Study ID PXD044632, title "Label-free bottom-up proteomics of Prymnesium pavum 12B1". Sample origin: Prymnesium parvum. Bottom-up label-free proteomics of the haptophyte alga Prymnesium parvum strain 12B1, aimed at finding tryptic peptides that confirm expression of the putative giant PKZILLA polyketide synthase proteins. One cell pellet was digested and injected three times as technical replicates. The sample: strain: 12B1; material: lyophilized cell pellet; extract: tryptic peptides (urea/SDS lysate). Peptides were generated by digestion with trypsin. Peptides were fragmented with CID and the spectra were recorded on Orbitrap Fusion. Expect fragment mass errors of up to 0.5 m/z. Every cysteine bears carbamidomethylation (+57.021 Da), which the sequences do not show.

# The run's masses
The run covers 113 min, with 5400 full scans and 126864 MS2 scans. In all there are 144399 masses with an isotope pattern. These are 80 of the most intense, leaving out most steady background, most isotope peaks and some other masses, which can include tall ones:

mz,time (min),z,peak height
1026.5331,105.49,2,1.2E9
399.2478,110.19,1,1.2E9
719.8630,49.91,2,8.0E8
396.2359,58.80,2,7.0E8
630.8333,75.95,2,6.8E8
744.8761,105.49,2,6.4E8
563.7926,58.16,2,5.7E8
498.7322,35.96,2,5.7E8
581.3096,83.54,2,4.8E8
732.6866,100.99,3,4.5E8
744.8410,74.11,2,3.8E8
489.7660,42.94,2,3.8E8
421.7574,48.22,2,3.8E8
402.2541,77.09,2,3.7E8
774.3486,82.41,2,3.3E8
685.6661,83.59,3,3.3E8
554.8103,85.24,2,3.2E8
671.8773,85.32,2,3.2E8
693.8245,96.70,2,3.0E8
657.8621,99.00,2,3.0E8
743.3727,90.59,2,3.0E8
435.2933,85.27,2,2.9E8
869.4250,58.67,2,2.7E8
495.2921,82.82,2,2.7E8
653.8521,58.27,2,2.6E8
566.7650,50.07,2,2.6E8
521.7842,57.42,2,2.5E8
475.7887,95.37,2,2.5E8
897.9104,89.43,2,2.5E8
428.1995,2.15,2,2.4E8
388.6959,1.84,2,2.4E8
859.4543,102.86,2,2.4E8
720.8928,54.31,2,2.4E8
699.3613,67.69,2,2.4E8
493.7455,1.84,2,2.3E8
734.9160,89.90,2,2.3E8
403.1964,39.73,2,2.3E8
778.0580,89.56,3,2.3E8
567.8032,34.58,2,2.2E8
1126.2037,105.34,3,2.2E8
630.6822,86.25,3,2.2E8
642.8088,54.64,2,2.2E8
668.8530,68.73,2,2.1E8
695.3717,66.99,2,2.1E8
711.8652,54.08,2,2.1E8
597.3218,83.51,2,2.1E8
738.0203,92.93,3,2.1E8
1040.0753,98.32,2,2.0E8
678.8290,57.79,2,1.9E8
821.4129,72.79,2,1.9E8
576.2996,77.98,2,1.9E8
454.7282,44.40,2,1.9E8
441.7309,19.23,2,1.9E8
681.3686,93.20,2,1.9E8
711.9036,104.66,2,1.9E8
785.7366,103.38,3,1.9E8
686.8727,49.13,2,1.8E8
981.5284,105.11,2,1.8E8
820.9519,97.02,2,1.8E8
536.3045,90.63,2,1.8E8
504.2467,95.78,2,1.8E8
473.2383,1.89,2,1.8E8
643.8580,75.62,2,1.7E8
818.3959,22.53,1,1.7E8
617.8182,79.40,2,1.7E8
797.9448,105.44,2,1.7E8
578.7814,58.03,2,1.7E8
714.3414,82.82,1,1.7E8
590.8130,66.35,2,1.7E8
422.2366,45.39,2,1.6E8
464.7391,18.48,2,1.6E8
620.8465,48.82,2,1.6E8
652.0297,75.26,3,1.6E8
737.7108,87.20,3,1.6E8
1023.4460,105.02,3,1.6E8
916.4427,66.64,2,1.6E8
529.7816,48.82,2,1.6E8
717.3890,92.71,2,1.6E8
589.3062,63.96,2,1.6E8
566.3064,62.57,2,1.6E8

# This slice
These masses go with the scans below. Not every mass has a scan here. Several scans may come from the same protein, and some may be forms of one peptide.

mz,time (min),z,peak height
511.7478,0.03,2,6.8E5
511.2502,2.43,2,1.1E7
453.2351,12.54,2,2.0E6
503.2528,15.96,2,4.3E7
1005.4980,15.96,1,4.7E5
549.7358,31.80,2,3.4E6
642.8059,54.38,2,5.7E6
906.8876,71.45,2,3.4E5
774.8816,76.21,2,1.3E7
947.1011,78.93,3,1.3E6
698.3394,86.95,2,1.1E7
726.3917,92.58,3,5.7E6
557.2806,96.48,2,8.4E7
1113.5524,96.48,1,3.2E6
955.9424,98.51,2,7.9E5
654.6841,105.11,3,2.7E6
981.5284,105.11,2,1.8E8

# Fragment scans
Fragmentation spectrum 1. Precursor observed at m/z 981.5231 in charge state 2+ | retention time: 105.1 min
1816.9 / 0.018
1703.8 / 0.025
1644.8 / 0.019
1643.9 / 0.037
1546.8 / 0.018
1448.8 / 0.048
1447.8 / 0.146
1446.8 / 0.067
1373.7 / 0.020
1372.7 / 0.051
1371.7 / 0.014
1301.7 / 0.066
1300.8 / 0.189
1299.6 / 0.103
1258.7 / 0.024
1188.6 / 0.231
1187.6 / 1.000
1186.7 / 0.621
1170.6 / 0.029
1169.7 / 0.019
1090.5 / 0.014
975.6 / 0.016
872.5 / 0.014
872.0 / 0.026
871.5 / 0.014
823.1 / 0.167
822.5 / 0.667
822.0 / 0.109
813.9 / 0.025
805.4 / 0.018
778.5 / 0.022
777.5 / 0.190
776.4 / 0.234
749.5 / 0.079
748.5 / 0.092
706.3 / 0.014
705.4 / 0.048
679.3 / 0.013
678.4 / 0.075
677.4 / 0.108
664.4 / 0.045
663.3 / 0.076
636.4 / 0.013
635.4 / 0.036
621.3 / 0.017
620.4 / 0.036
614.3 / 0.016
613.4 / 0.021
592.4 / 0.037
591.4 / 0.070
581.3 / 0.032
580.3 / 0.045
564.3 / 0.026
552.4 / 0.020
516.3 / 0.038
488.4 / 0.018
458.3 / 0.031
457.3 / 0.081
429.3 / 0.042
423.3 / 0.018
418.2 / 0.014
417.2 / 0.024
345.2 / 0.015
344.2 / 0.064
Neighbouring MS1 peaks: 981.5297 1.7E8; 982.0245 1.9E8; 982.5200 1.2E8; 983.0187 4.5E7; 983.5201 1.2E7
Putative IDs:
1. YGVPVFLPNGNVNPAYLK [99%]
Fragment matches:
417.2  b(4)
423.3  y(3)
516.3  b(5)
591.4  y(5)
635.4  a(6)
663.3  b(6)
705.4  y(6)
706.3  y(6) M+1
748.5  a(7)
776.4  b(7)
822.0  y(15)^2+
1186.7  y(11)
1299.6  y(12)
1371.7  b(13)
1446.8  y(13)

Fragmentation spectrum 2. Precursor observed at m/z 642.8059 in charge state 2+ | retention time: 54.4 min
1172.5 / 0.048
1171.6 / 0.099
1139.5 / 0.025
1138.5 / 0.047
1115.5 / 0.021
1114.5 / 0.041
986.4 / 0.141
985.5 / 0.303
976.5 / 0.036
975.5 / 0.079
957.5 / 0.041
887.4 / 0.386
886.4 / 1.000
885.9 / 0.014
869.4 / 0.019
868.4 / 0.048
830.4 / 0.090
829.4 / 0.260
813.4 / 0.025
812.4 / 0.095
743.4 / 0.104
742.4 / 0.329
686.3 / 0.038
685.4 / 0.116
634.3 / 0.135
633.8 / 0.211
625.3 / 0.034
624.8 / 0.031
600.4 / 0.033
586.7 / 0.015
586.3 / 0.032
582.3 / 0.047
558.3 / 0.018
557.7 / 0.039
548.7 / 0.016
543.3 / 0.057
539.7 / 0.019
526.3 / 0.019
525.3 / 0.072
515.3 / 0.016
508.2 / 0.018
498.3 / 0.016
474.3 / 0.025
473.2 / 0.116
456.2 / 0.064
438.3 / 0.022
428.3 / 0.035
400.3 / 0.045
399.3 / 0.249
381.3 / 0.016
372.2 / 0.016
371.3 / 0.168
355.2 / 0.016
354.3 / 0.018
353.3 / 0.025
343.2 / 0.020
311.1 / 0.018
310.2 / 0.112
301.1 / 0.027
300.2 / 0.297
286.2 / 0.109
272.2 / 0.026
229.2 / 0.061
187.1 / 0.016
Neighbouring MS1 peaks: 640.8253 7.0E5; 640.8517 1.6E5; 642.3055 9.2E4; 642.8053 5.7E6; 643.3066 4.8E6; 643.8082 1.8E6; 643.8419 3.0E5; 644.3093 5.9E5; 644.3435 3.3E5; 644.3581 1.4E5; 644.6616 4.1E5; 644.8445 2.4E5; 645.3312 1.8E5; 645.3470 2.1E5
Putative IDs:
1. IGEVGSGPDYYK [99%]
Fragment matches:
272.2  a(3)
300.2  b(3)
310.2  y(2)
371.3  a(4)
381.3  b(4)-H2O
399.3  b(4)
400.3  b(4) M+1
428.3  a(5)
438.3  b(5)-H2O
473.2  y(3)
474.3  y(3) M+1
525.3  b(6)-H2O
526.3  b(6)-H2O M+1
543.3  b(6)
557.7  y(10)^2+
582.3  b(7)-H2O
586.3  y(11)^2+
600.4  b(7)
633.8  prec-H2O^2+
685.4  y(5)
686.3  y(5) M+1
742.4  y(6)
743.4  y(6) M+1
812.4  b(9)
813.4  b(9) M+1
829.4  y(7)
830.4  y(7) M+1
868.4  y(8)-H2O
886.4  y(8)
887.4  y(8) M+1
957.5  b(10)-H2O
975.5  b(10)
976.5  b(10) M+1
985.5  y(9)
986.4  y(9) M+1
1114.5  y(10)
1115.5  y(10) M+1
1138.5  b(11)
1139.5  b(11) M+1
1171.6  y(11)
1172.5  y(11) M+1

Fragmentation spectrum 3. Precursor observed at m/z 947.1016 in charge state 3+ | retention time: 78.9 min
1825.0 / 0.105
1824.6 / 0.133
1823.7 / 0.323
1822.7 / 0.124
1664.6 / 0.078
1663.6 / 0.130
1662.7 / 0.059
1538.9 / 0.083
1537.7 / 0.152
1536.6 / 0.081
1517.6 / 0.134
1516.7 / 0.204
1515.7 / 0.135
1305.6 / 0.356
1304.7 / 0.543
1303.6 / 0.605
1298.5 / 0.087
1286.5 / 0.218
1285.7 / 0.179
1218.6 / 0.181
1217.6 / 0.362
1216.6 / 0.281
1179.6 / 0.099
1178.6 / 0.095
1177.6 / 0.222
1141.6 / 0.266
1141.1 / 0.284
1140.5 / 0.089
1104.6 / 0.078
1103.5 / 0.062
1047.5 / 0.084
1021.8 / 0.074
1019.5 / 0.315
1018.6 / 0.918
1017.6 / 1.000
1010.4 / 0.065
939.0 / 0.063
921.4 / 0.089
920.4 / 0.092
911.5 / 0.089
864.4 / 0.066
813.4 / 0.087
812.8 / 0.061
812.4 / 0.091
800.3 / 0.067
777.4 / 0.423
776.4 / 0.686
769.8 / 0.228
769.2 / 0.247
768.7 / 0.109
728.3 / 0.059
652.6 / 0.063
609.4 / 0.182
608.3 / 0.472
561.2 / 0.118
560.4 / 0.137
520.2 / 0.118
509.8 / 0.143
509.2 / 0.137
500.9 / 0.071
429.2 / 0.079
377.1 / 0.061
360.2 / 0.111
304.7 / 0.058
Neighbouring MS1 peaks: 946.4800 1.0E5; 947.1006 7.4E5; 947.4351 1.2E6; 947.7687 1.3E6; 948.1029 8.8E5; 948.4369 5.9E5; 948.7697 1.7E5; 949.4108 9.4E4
Putative IDs:
1. (-17.03)-QLTPHPAASCGLSPDFCPGSPAPQHAR [90%]
Fragment matches:
304.7  y(5)^2+
509.2  y(10)^2+
560.4  b(5)
608.3  y(5)
609.4  y(5) M+1
769.2  y(14)^2+
776.4  y(7)
777.4  y(7) M+1
812.4  y(15)^2+
920.4  y(9)
1017.6  y(10)
1047.5  y(20)-H2O^2+
1103.5  b(11)
1140.5  y(22)^2+
1177.6  y(11)
1178.6  y(11) M+1
1216.6  b(12)
1285.7  b(13)-H2O
1303.6  b(13)
1304.7  b(13) M+1
1515.7  b(15)
1536.6  y(14)
1662.7  b(16)
1822.7  b(17)

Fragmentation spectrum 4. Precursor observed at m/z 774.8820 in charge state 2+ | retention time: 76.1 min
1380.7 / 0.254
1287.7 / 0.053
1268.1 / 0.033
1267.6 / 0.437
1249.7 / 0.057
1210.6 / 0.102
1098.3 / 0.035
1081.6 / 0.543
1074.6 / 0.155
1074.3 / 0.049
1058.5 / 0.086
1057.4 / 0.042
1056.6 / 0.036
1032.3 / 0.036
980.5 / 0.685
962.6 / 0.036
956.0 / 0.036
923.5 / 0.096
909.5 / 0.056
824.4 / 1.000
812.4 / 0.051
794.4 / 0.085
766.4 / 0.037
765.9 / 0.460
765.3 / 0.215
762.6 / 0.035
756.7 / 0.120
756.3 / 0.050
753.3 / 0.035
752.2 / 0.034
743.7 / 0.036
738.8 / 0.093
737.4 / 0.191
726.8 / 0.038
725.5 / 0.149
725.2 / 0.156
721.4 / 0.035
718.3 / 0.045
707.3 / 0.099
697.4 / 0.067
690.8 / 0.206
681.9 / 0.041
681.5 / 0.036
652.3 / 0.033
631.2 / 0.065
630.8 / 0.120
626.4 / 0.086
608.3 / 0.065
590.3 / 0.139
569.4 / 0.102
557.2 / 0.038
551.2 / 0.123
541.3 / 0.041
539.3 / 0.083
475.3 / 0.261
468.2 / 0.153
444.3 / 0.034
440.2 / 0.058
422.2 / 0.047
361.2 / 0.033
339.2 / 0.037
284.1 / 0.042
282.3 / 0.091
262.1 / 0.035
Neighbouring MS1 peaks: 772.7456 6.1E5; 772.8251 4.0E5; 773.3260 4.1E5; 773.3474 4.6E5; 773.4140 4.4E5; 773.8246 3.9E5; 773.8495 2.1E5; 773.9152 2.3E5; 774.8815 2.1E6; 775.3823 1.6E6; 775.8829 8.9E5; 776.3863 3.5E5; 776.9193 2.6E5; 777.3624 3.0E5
Putative IDs:
1. PAIGETGVSFDNVSR [99%]
Fragment matches:
262.1  y(2)
282.3  b(3)
339.2  b(4)
361.2  y(3)
440.2  a(5)
468.2  b(5)
475.3  y(4)
551.2  b(6)-H2O
569.4  b(6)
590.3  y(5)
608.3  b(7)-H2O
626.4  b(7)
690.8  y(13)^2+
725.5  b(8)
737.4  y(6)
765.9  prec-H2O^2+
794.4  b(9)-H2O
812.4  b(9)
824.4  y(7)
923.5  y(8)
962.6  y(9)-H2O
980.5  y(9)
1056.6  b(11)-H2O
1074.6  b(11)
1081.6  y(10)
1210.6  y(11)
1249.7  y(12)-H2O
1267.6  y(12)
1287.7  b(13)
1380.7  y(13)

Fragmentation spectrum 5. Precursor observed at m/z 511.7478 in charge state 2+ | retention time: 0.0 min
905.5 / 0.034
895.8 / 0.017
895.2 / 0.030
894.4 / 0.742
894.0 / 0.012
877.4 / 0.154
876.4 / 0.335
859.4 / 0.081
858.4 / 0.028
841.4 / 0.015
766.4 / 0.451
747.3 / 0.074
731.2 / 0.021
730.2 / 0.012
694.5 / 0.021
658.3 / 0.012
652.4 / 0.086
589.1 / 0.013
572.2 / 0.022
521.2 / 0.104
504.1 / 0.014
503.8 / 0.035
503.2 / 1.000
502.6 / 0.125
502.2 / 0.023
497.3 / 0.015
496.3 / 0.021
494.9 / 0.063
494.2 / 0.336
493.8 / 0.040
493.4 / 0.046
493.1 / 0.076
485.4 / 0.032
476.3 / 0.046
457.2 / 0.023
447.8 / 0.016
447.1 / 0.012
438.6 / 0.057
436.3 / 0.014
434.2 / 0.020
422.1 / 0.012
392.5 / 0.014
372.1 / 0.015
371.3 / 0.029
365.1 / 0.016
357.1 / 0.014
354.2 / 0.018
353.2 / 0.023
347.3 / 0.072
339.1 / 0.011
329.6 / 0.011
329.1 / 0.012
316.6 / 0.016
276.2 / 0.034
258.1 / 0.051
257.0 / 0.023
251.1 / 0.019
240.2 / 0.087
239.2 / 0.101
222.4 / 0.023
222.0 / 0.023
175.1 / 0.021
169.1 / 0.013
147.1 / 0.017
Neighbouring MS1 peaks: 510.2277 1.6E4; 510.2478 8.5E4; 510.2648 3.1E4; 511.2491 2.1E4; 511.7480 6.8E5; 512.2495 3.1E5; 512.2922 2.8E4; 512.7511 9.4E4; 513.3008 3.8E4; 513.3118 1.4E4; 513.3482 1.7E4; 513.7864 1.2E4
Putative IDs:
1. KQNMSSAEK [99%]
Fragment matches:
239.2  b(2)-H2O
276.2  y(2)
347.3  y(3)
353.2  b(3)-H2O
371.3  b(3)
485.4  b(4)-NH3
502.2  b(4)
503.2  prec-H2O^2+
521.2  y(5)
652.4  y(6)
747.3  b(7)
766.4  y(7)
858.4  b(8)-H2O
859.4  b(8)-NH3
876.4  b(8)
894.4  y(8)

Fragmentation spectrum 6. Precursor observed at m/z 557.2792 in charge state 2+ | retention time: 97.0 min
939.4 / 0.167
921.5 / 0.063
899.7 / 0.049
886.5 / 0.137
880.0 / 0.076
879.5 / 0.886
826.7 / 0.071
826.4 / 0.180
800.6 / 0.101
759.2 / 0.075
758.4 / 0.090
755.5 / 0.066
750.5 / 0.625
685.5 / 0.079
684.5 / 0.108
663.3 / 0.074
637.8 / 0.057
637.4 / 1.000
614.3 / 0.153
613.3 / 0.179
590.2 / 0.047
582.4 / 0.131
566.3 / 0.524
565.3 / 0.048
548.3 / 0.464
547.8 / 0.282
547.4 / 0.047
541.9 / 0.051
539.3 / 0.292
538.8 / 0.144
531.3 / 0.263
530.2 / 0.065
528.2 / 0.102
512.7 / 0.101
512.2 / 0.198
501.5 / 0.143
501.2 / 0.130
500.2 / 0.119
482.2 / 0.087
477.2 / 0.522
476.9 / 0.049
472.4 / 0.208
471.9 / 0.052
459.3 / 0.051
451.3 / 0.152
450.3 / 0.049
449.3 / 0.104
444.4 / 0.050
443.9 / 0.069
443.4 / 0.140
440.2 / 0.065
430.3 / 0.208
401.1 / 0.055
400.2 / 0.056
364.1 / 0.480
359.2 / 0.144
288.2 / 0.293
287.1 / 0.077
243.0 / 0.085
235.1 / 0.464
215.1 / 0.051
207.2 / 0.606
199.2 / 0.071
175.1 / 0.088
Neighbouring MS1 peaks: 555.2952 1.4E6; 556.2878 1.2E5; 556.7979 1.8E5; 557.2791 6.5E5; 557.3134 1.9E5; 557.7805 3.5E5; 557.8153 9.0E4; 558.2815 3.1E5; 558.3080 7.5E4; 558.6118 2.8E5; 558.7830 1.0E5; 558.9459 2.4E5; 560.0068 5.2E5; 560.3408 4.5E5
Putative IDs:
1. SFELADYIR [99%]
Fragment matches:
175.1  y(1)
207.2  a(2)
235.1  b(2)
288.2  y(2)
364.1  b(3)
440.2  y(7)^2+
451.3  y(3)
459.3  b(4)-H2O
477.2  b(4)
530.2  b(5)-H2O
548.3  prec-H2O^2+
566.3  y(4)
637.4  y(5)
663.3  b(6)
750.5  y(6)
826.4  b(7)
879.5  y(7)
921.5  b(8)-H2O
939.4  b(8)

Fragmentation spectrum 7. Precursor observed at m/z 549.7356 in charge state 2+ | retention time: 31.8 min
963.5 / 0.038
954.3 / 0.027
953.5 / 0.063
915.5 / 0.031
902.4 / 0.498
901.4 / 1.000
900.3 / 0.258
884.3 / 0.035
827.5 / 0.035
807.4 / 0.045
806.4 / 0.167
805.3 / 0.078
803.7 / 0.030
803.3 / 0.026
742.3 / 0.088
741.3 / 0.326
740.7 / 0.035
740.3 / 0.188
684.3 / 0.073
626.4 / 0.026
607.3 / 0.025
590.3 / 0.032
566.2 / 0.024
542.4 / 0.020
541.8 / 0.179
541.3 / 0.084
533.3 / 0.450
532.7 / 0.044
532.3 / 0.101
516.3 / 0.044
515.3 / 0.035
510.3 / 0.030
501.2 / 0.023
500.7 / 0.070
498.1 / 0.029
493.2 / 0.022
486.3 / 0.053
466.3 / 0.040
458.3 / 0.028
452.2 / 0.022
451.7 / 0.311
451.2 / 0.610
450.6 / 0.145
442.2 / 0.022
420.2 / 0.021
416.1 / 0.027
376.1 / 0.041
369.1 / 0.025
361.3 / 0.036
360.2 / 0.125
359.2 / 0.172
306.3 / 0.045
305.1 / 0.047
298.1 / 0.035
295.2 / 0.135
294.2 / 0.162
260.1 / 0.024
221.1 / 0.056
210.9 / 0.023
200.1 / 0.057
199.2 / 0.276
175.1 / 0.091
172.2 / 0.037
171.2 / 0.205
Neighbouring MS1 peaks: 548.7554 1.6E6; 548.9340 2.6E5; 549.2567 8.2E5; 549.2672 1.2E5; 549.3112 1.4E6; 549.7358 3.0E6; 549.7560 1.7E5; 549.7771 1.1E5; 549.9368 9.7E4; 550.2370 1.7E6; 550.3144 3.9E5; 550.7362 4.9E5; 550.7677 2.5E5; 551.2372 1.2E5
Putative IDs:
1. VVCGGCGDFK [99%]
Fragment matches:
171.2  a(2)
199.2  b(2)
294.2  y(2)
359.2  b(3)
416.1  b(4)
451.2  y(8)^2+
466.3  y(4)
626.4  y(5)
740.3  y(7)
805.3  b(8)
900.3  y(8)

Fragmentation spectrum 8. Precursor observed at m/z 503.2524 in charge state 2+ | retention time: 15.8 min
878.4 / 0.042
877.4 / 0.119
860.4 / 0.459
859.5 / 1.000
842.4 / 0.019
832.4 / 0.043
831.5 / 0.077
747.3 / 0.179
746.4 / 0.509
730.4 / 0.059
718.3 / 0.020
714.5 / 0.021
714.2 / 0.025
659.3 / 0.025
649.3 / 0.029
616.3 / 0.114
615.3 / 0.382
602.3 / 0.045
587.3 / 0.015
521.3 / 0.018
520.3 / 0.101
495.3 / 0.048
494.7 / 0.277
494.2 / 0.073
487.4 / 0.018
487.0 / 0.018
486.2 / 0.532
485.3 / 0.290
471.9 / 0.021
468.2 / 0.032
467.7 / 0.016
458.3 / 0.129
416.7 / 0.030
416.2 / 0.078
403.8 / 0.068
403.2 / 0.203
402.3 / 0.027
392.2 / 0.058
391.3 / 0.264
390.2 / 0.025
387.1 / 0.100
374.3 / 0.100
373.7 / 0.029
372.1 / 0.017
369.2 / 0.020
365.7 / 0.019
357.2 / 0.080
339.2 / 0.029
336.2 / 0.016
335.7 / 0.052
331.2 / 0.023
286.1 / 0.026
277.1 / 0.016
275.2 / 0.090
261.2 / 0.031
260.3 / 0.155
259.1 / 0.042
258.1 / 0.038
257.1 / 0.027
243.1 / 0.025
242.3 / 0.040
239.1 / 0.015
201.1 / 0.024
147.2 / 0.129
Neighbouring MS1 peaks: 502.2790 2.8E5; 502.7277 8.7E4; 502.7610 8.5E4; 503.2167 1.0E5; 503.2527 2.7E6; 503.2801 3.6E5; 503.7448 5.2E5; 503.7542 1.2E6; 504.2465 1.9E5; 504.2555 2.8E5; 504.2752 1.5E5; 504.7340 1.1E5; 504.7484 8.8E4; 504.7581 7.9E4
Putative IDs:
1. AEREEMLK [99%]
Fragment matches:
147.2  y(1)
201.1  b(2)
242.3  y(2)-H2O
260.3  y(2)
339.2  b(3)-H2O
357.2  b(3)
374.3  y(3)-NH3
391.3  y(3)
392.2  y(3) M+1
403.2  y(6)^2+
458.3  a(4)
468.2  b(4)-H2O
486.2  b(4)
520.3  y(4)
521.3  y(4) M+1
615.3  b(5)
616.3  b(5) M+1
649.3  y(5)
746.4  b(6)
747.3  b(6) M+1
831.5  a(7)
842.4  b(7)-NH3
859.5  b(7)
860.4  b(7) M+1

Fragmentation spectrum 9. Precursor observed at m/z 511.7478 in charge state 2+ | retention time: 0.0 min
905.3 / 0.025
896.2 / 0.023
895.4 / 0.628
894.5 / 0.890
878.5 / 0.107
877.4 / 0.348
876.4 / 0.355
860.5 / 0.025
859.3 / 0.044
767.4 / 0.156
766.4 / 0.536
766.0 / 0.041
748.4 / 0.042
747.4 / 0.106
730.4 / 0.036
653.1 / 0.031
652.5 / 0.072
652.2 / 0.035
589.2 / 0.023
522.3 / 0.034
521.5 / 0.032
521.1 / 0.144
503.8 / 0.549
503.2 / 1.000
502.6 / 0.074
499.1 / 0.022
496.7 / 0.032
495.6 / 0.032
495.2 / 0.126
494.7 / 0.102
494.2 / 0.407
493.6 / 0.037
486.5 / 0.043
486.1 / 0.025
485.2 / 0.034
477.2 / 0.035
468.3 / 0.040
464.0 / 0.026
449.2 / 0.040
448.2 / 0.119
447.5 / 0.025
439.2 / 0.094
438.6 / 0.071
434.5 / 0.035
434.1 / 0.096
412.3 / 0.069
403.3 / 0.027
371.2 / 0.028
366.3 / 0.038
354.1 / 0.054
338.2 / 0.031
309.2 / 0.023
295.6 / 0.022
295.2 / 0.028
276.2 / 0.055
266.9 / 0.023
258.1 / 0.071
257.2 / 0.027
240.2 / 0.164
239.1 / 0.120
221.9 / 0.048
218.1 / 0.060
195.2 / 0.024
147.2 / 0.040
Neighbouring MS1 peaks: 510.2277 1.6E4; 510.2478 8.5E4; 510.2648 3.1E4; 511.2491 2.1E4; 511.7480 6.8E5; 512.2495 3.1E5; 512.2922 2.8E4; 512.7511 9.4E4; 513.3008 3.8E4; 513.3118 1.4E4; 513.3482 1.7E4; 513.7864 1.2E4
Same precursor as scan 5 and at about the same time. The peaks in common include that scan's b(3), b(7), b(8), y(2), y(5), y(7) and y(8).
Putative IDs:
1. KQNMSSAEK [99%]
Fragment matches:
147.2  y(1)
239.1  b(2)-H2O
240.2  b(2)-NH3
257.2  b(2)
258.1  y(2)-H2O
276.2  y(2)
354.1  b(3)-NH3
371.2  b(3)
434.1  y(4)
485.2  b(4)-NH3
521.1  y(5)
589.2  b(5)
730.4  b(7)-NH3
747.4  b(7)
766.4  y(7)
767.4  y(7) M+1
876.4  b(8)
894.5  y(8)
895.4  y(8) M+1

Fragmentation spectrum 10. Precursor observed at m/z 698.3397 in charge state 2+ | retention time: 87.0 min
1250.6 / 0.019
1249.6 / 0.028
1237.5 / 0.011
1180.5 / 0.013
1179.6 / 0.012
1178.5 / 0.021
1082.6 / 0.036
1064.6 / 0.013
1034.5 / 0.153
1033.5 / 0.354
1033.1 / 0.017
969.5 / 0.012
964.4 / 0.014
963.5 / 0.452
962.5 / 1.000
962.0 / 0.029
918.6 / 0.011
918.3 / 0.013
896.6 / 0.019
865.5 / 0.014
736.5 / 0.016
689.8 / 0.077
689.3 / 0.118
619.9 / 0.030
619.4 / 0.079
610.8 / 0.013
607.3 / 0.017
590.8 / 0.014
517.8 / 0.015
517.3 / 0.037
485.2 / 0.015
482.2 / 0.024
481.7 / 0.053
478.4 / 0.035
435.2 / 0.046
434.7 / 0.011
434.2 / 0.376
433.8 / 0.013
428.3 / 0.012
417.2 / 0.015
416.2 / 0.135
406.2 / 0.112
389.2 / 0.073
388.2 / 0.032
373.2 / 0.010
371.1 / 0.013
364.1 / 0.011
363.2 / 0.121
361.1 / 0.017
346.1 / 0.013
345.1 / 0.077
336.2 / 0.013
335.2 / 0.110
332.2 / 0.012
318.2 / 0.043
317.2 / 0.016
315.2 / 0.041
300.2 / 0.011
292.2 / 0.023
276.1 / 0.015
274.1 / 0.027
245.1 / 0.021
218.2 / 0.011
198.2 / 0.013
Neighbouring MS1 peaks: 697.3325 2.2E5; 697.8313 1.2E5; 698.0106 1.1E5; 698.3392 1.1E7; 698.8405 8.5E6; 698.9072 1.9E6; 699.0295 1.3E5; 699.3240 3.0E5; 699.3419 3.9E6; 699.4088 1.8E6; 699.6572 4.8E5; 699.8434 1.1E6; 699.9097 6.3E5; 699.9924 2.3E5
Putative IDs:
1. ASGFAPEEEFLAK [99%]
Fragment matches:
218.2  y(2)
335.2  a(4)
345.1  b(4)-H2O
363.2  b(4)
364.1  b(4) M+1
406.2  a(5)
416.2  b(5)-H2O
417.2  b(5)-H2O M+1
434.2  b(5)
478.4  y(4)
481.7  y(8)^2+
517.3  y(9)^2+
619.4  y(11)^2+
689.3  prec-H2O^2+
962.5  y(8)
963.5  y(8) M+1
1033.5  y(9)
1034.5  y(9) M+1
1178.5  b(11)
1179.6  b(11) M+1
1249.6  b(12)
1250.6  b(12) M+1

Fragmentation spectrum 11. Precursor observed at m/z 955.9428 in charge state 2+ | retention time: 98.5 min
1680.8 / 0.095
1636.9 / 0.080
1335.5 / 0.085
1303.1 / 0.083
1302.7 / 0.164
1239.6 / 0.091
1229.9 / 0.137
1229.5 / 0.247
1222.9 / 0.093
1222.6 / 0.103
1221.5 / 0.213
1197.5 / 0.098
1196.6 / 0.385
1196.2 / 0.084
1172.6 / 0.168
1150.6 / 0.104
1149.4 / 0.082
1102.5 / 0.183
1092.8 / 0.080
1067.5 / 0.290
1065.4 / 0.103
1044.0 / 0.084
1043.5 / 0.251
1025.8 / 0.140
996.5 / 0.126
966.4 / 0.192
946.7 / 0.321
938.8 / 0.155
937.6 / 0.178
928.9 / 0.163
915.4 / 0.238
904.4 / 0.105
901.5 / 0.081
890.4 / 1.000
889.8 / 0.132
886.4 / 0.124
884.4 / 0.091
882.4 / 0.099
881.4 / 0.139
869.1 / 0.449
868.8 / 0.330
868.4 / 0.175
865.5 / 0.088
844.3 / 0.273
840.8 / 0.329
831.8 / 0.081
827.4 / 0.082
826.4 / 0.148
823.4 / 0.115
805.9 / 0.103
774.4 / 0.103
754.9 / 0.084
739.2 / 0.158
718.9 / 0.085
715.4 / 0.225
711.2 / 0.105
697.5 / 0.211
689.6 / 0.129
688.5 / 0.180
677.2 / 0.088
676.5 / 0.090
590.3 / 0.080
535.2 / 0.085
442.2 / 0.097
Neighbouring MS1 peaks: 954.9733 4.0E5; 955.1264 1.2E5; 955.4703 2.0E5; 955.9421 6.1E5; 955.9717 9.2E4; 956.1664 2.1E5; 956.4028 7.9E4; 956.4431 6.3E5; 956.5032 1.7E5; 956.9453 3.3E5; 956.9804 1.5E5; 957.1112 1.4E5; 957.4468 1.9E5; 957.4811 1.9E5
Putative IDs:
1. AIEGASSVEAQEYTDEVL [90%]
Fragment matches:
442.2  b(5)
715.4  b(8)
739.2  y(6)
826.4  b(9)-H2O
827.4  b(9)-H2O M+1
844.3  b(9)
868.4  y(7)
915.4  b(10)
946.7  prec-H2O^2+
996.5  y(8)
1043.5  b(11)
1067.5  y(9)
1172.6  b(12)
1196.6  y(10)
1197.5  y(10) M+1
1335.5  b(13)
1680.8  b(16)

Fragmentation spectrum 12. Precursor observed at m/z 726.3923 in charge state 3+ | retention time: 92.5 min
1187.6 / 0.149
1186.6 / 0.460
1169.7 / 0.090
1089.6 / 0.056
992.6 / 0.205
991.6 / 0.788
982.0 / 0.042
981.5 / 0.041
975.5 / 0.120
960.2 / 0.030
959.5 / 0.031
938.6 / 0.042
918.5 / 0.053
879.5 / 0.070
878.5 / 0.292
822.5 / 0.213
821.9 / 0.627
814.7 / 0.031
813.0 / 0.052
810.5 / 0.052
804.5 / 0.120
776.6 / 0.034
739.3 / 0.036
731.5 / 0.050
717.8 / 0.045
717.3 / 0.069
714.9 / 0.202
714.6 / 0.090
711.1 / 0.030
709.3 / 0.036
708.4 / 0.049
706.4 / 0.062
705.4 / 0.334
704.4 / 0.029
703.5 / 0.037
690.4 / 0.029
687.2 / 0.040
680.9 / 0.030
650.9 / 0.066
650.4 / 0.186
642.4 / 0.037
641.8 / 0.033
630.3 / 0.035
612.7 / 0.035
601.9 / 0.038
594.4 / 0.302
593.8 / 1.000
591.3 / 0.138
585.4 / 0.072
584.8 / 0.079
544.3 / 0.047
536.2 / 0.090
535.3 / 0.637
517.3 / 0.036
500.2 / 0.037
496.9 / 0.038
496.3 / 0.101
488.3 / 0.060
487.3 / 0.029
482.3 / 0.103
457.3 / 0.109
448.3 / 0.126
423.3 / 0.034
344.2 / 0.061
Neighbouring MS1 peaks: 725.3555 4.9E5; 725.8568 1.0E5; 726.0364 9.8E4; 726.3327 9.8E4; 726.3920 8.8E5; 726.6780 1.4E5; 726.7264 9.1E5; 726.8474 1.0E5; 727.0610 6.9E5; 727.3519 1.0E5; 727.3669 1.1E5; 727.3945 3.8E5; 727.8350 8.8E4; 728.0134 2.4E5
Compared with scan 1, the neutral mass is about 215.12 Da heavier. The peaks in common include scan 1's y(3), y(5), y(6), y(11) and y(15)^2+. Shifted by that mass: that scan's b(5) to 731.5 (b(7) here), b(6) to 878.5 (b(8) here), b(7) to 991.6 (b(9) here).
Putative IDs:
1. SKYGVPVFLPNGNVNPAYLK [99%]
Fragment matches:
423.3  y(3)
488.3  y(9)^2+
496.3  b(9)^2+
517.3  b(5)-H2O
535.3  b(5)
536.2  b(5) M+1
591.3  y(5)
593.8  y(11)^2+
601.9  b(11)^2+
650.4  y(12)^2+
703.5  a(7)
705.4  y(6)
706.4  y(6) M+1
731.5  b(7)
804.5  y(7)
821.9  y(15)^2+
878.5  b(8)
879.5  b(8) M+1
918.5  y(8)
959.5  b(18)^2+
975.5  y(9)
981.5  y(18)^2+
991.6  b(9)
992.6  b(9) M+1
1089.6  y(10)
1169.7  y(11)-NH3
1186.6  y(11)
1187.6  y(11) M+1

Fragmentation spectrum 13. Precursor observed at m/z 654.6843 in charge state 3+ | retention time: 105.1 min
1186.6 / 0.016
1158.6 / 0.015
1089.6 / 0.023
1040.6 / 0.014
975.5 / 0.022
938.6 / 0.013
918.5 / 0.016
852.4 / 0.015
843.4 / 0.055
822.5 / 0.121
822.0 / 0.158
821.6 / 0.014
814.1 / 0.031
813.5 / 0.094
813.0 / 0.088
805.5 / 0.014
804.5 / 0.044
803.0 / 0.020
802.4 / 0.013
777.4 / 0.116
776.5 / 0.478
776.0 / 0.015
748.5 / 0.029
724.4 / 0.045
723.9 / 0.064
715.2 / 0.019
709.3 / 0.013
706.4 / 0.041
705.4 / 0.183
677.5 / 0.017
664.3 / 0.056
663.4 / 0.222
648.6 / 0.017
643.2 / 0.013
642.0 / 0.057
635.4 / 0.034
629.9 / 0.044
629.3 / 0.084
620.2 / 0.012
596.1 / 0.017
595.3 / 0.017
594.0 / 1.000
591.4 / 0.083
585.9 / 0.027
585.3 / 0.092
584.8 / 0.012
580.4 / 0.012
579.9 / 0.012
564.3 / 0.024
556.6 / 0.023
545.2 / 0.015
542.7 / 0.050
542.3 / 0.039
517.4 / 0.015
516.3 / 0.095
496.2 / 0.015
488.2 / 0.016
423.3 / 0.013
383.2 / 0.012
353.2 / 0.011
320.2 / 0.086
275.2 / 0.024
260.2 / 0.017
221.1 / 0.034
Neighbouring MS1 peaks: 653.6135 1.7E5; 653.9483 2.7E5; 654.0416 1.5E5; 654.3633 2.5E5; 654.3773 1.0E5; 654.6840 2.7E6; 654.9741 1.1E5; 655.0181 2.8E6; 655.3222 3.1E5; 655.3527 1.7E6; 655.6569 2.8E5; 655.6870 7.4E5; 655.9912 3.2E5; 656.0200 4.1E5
Same neutral mass as scan 1, in a different charge state and at about the same time. Shared peaks include that scan's b(5), b(6), b(7), y(5), y(6) and y(15)^2+.
Putative IDs:
1. YGVPVFLPNGNVNPAYLK [99%]
Fragment matches:
221.1  b(2)
320.2  b(3)
516.3  b(5)
517.4  b(5) M+1
591.4  y(5)
594.0  y(11)^2+
629.3  b(12)^2+
635.4  a(6)
663.4  b(6)
664.3  b(6) M+1
705.4  y(6)
706.4  y(6) M+1
723.9  y(13)^2+
748.5  a(7)
776.5  b(7)
777.4  b(7) M+1
804.5  y(7)
805.5  y(7) M+1
813.0  y(15)-H2O^2+
822.0  y(15)^2+
975.5  y(9)
1089.6  y(10)

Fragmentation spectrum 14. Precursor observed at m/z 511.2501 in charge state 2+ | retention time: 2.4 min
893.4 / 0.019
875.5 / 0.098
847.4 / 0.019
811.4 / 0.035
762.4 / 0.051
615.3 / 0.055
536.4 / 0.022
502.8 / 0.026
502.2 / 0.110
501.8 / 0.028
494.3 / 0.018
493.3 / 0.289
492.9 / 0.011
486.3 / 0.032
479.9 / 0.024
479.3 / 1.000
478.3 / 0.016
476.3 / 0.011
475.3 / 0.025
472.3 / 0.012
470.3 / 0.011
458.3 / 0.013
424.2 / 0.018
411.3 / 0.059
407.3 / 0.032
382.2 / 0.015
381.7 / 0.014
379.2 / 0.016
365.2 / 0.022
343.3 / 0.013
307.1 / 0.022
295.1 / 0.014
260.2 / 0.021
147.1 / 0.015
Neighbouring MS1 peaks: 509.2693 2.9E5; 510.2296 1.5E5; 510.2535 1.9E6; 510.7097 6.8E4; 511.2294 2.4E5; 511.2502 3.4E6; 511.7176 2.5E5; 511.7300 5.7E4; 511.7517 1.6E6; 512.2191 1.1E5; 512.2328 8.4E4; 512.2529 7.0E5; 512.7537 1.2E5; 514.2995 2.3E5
Relative to scan 8, this peptide measures about 16.00 Da heavier. Shared peaks include scan 8's b(4), b(5), y(1) and y(2). Shifted by that mass, divided by the ion's charge: that scan's b(6) to 762.4, b(7) to 875.5, y(3) to 407.3, y(4) to 536.4, y(6)^2+ to 411.3.
Putative IDs:
1. AEREEM(+15.99)LK [99%]
Fragment matches:
147.1  y(1)
260.2  y(2)
407.3  y(3)
411.3  y(6)^2+
486.3  b(4)
502.2  prec-H2O^2+
536.4  y(4)
615.3  b(5)
762.4  b(6)
875.5  b(7)

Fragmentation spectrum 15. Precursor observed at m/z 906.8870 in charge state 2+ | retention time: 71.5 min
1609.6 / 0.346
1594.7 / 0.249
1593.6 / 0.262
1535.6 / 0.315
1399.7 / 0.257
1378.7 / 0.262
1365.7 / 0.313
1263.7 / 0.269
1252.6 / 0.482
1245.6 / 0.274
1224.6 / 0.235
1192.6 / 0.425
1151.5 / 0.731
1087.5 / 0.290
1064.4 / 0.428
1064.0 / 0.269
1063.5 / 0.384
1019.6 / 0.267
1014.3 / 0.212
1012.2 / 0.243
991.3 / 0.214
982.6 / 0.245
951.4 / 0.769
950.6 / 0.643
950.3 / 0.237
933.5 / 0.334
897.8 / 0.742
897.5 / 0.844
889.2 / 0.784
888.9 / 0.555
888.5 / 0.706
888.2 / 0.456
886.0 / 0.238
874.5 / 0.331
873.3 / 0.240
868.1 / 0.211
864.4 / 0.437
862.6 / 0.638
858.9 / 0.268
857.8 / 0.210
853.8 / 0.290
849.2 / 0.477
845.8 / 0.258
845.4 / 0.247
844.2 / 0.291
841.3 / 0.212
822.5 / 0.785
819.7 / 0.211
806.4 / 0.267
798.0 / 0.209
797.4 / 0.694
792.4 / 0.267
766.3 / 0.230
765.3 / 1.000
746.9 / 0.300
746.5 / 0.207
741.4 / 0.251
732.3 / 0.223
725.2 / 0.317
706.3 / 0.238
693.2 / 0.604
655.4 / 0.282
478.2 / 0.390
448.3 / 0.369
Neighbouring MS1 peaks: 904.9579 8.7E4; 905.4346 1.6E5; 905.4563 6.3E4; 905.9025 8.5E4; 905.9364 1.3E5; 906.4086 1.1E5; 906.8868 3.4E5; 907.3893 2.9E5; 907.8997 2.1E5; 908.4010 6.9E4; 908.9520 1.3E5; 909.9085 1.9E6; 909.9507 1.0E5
Putative IDs:
1. DCGDLTSLSVGDTCQGK [99%]
Fragment matches:
765.3  y(7)
766.3  y(7) M+1
864.4  y(8)
897.8  prec-H2O^2+
951.4  y(9)
1064.4  y(10)
1087.5  b(11)-H2O
1151.5  y(11)
1252.6  y(12)
1365.7  y(13)
1609.6  b(15)

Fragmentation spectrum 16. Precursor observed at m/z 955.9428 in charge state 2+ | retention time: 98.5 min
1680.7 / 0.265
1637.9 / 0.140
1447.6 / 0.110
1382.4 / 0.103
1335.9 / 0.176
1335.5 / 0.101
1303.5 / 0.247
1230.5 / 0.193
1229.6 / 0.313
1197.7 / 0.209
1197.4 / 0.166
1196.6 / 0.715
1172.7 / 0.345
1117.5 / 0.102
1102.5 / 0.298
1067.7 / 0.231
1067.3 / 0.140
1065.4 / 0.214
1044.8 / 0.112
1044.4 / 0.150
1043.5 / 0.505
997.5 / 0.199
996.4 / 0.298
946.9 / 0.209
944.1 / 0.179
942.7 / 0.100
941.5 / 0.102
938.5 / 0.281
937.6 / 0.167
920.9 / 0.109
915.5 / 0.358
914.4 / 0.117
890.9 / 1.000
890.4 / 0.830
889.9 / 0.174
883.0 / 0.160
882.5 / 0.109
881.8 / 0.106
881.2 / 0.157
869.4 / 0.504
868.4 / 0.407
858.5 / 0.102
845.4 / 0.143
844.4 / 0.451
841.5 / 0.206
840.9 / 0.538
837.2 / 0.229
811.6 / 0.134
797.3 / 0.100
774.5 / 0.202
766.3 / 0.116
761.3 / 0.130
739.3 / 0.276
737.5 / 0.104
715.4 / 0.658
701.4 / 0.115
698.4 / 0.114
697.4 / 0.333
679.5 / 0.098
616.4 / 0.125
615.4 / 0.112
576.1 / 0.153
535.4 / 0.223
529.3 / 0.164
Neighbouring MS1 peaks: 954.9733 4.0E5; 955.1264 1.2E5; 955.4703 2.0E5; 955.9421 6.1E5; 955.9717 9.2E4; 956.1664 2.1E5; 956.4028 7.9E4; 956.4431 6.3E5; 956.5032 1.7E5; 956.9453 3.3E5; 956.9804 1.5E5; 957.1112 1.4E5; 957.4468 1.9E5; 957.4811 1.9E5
Same precursor as scan 11 and at about the same time. The peaks in common include that scan's b(11), b(12), b(13), b(16), y(6), y(7), y(8) and y(10).
Putative IDs:
1. AIEGASSVEAQEYTDEVL [99%]
Fragment matches:
529.3  b(6)
616.4  b(7)
697.4  b(8)-H2O
698.4  b(8)-H2O M+1
715.4  b(8)
739.3  y(6)
844.4  b(9)
845.4  b(9) M+1
868.4  y(7)
915.5  b(10)
946.9  prec-H2O^2+
996.4  y(8)
997.5  y(8) M+1
1043.5  b(11)
1044.4  b(11) M+1
1172.7  b(12)
1196.6  y(10)
1335.5  b(13)
1680.7  b(16)

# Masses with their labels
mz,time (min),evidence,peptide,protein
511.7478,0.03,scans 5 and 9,KQNMSSAEK,Uncharacterized protein (A0AB34JIK0)
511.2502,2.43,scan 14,AEREEM(+15.99)LK,Uncharacterized protein (A0AB34JIK0)
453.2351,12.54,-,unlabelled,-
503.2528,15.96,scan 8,AEREEMLK,Uncharacterized protein (A0AB34JIK0)
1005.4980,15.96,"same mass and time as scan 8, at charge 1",AEREEMLK,Uncharacterized protein (A0AB34JIK0)
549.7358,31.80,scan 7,VVCGGCGDFK,Uncharacterized protein (A0AB34IEK0)
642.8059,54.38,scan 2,IGEVGSGPDYYK,Uncharacterized protein (A0AB34JIK0)
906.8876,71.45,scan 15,DCGDLTSLSVGDTCQGK,Uncharacterized protein (A0AB34IE93)
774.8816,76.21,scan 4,PAIGETGVSFDNVSR,Uncharacterized protein (A0AB34IEK0)
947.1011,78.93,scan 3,(-17.03)-QLTPHPAASCGLSPDFCPGSPAPQHAR,Uncharacterized protein (A0AB34JPN7)
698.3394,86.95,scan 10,ASGFAPEEEFLAK,Uncharacterized protein (A0AB34IEK0)
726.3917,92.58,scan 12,SKYGVPVFLPNGNVNPAYLK,Uncharacterized protein (A0AB34JIK0)
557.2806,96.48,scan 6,SFELADYIR,Uncharacterized protein (A0AB34JIK0)
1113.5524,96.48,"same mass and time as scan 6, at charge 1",SFELADYIR,Uncharacterized protein (A0AB34JIK0)
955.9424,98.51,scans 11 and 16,AIEGASSVEAQEYTDEVL,Uncharacterized protein (A0AB34IEK0)
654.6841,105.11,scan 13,YGVPVFLPNGNVNPAYLK,Uncharacterized protein (A0AB34JIK0)
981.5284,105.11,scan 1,YGVPVFLPNGNVNPAYLK,Uncharacterized protein (A0AB34JIK0)

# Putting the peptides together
- Scans 1, 2, 5, 6, 8, 9, 12, 13 and 14: 6 peptides of Uncharacterized protein (AB1Y20_022173, A0AB34JIK0). These scans cover residues 130-157, 160-168, 178-186 and 189-200 of its 203 residues.
- Scans 4, 7, 10, 11 and 16: 4 peptides of Uncharacterized protein (AB1Y20_014577, A0AB34IEK0). These scans cover residues 2-16, 61-70, 85-97 and 100-117 of its 117 residues.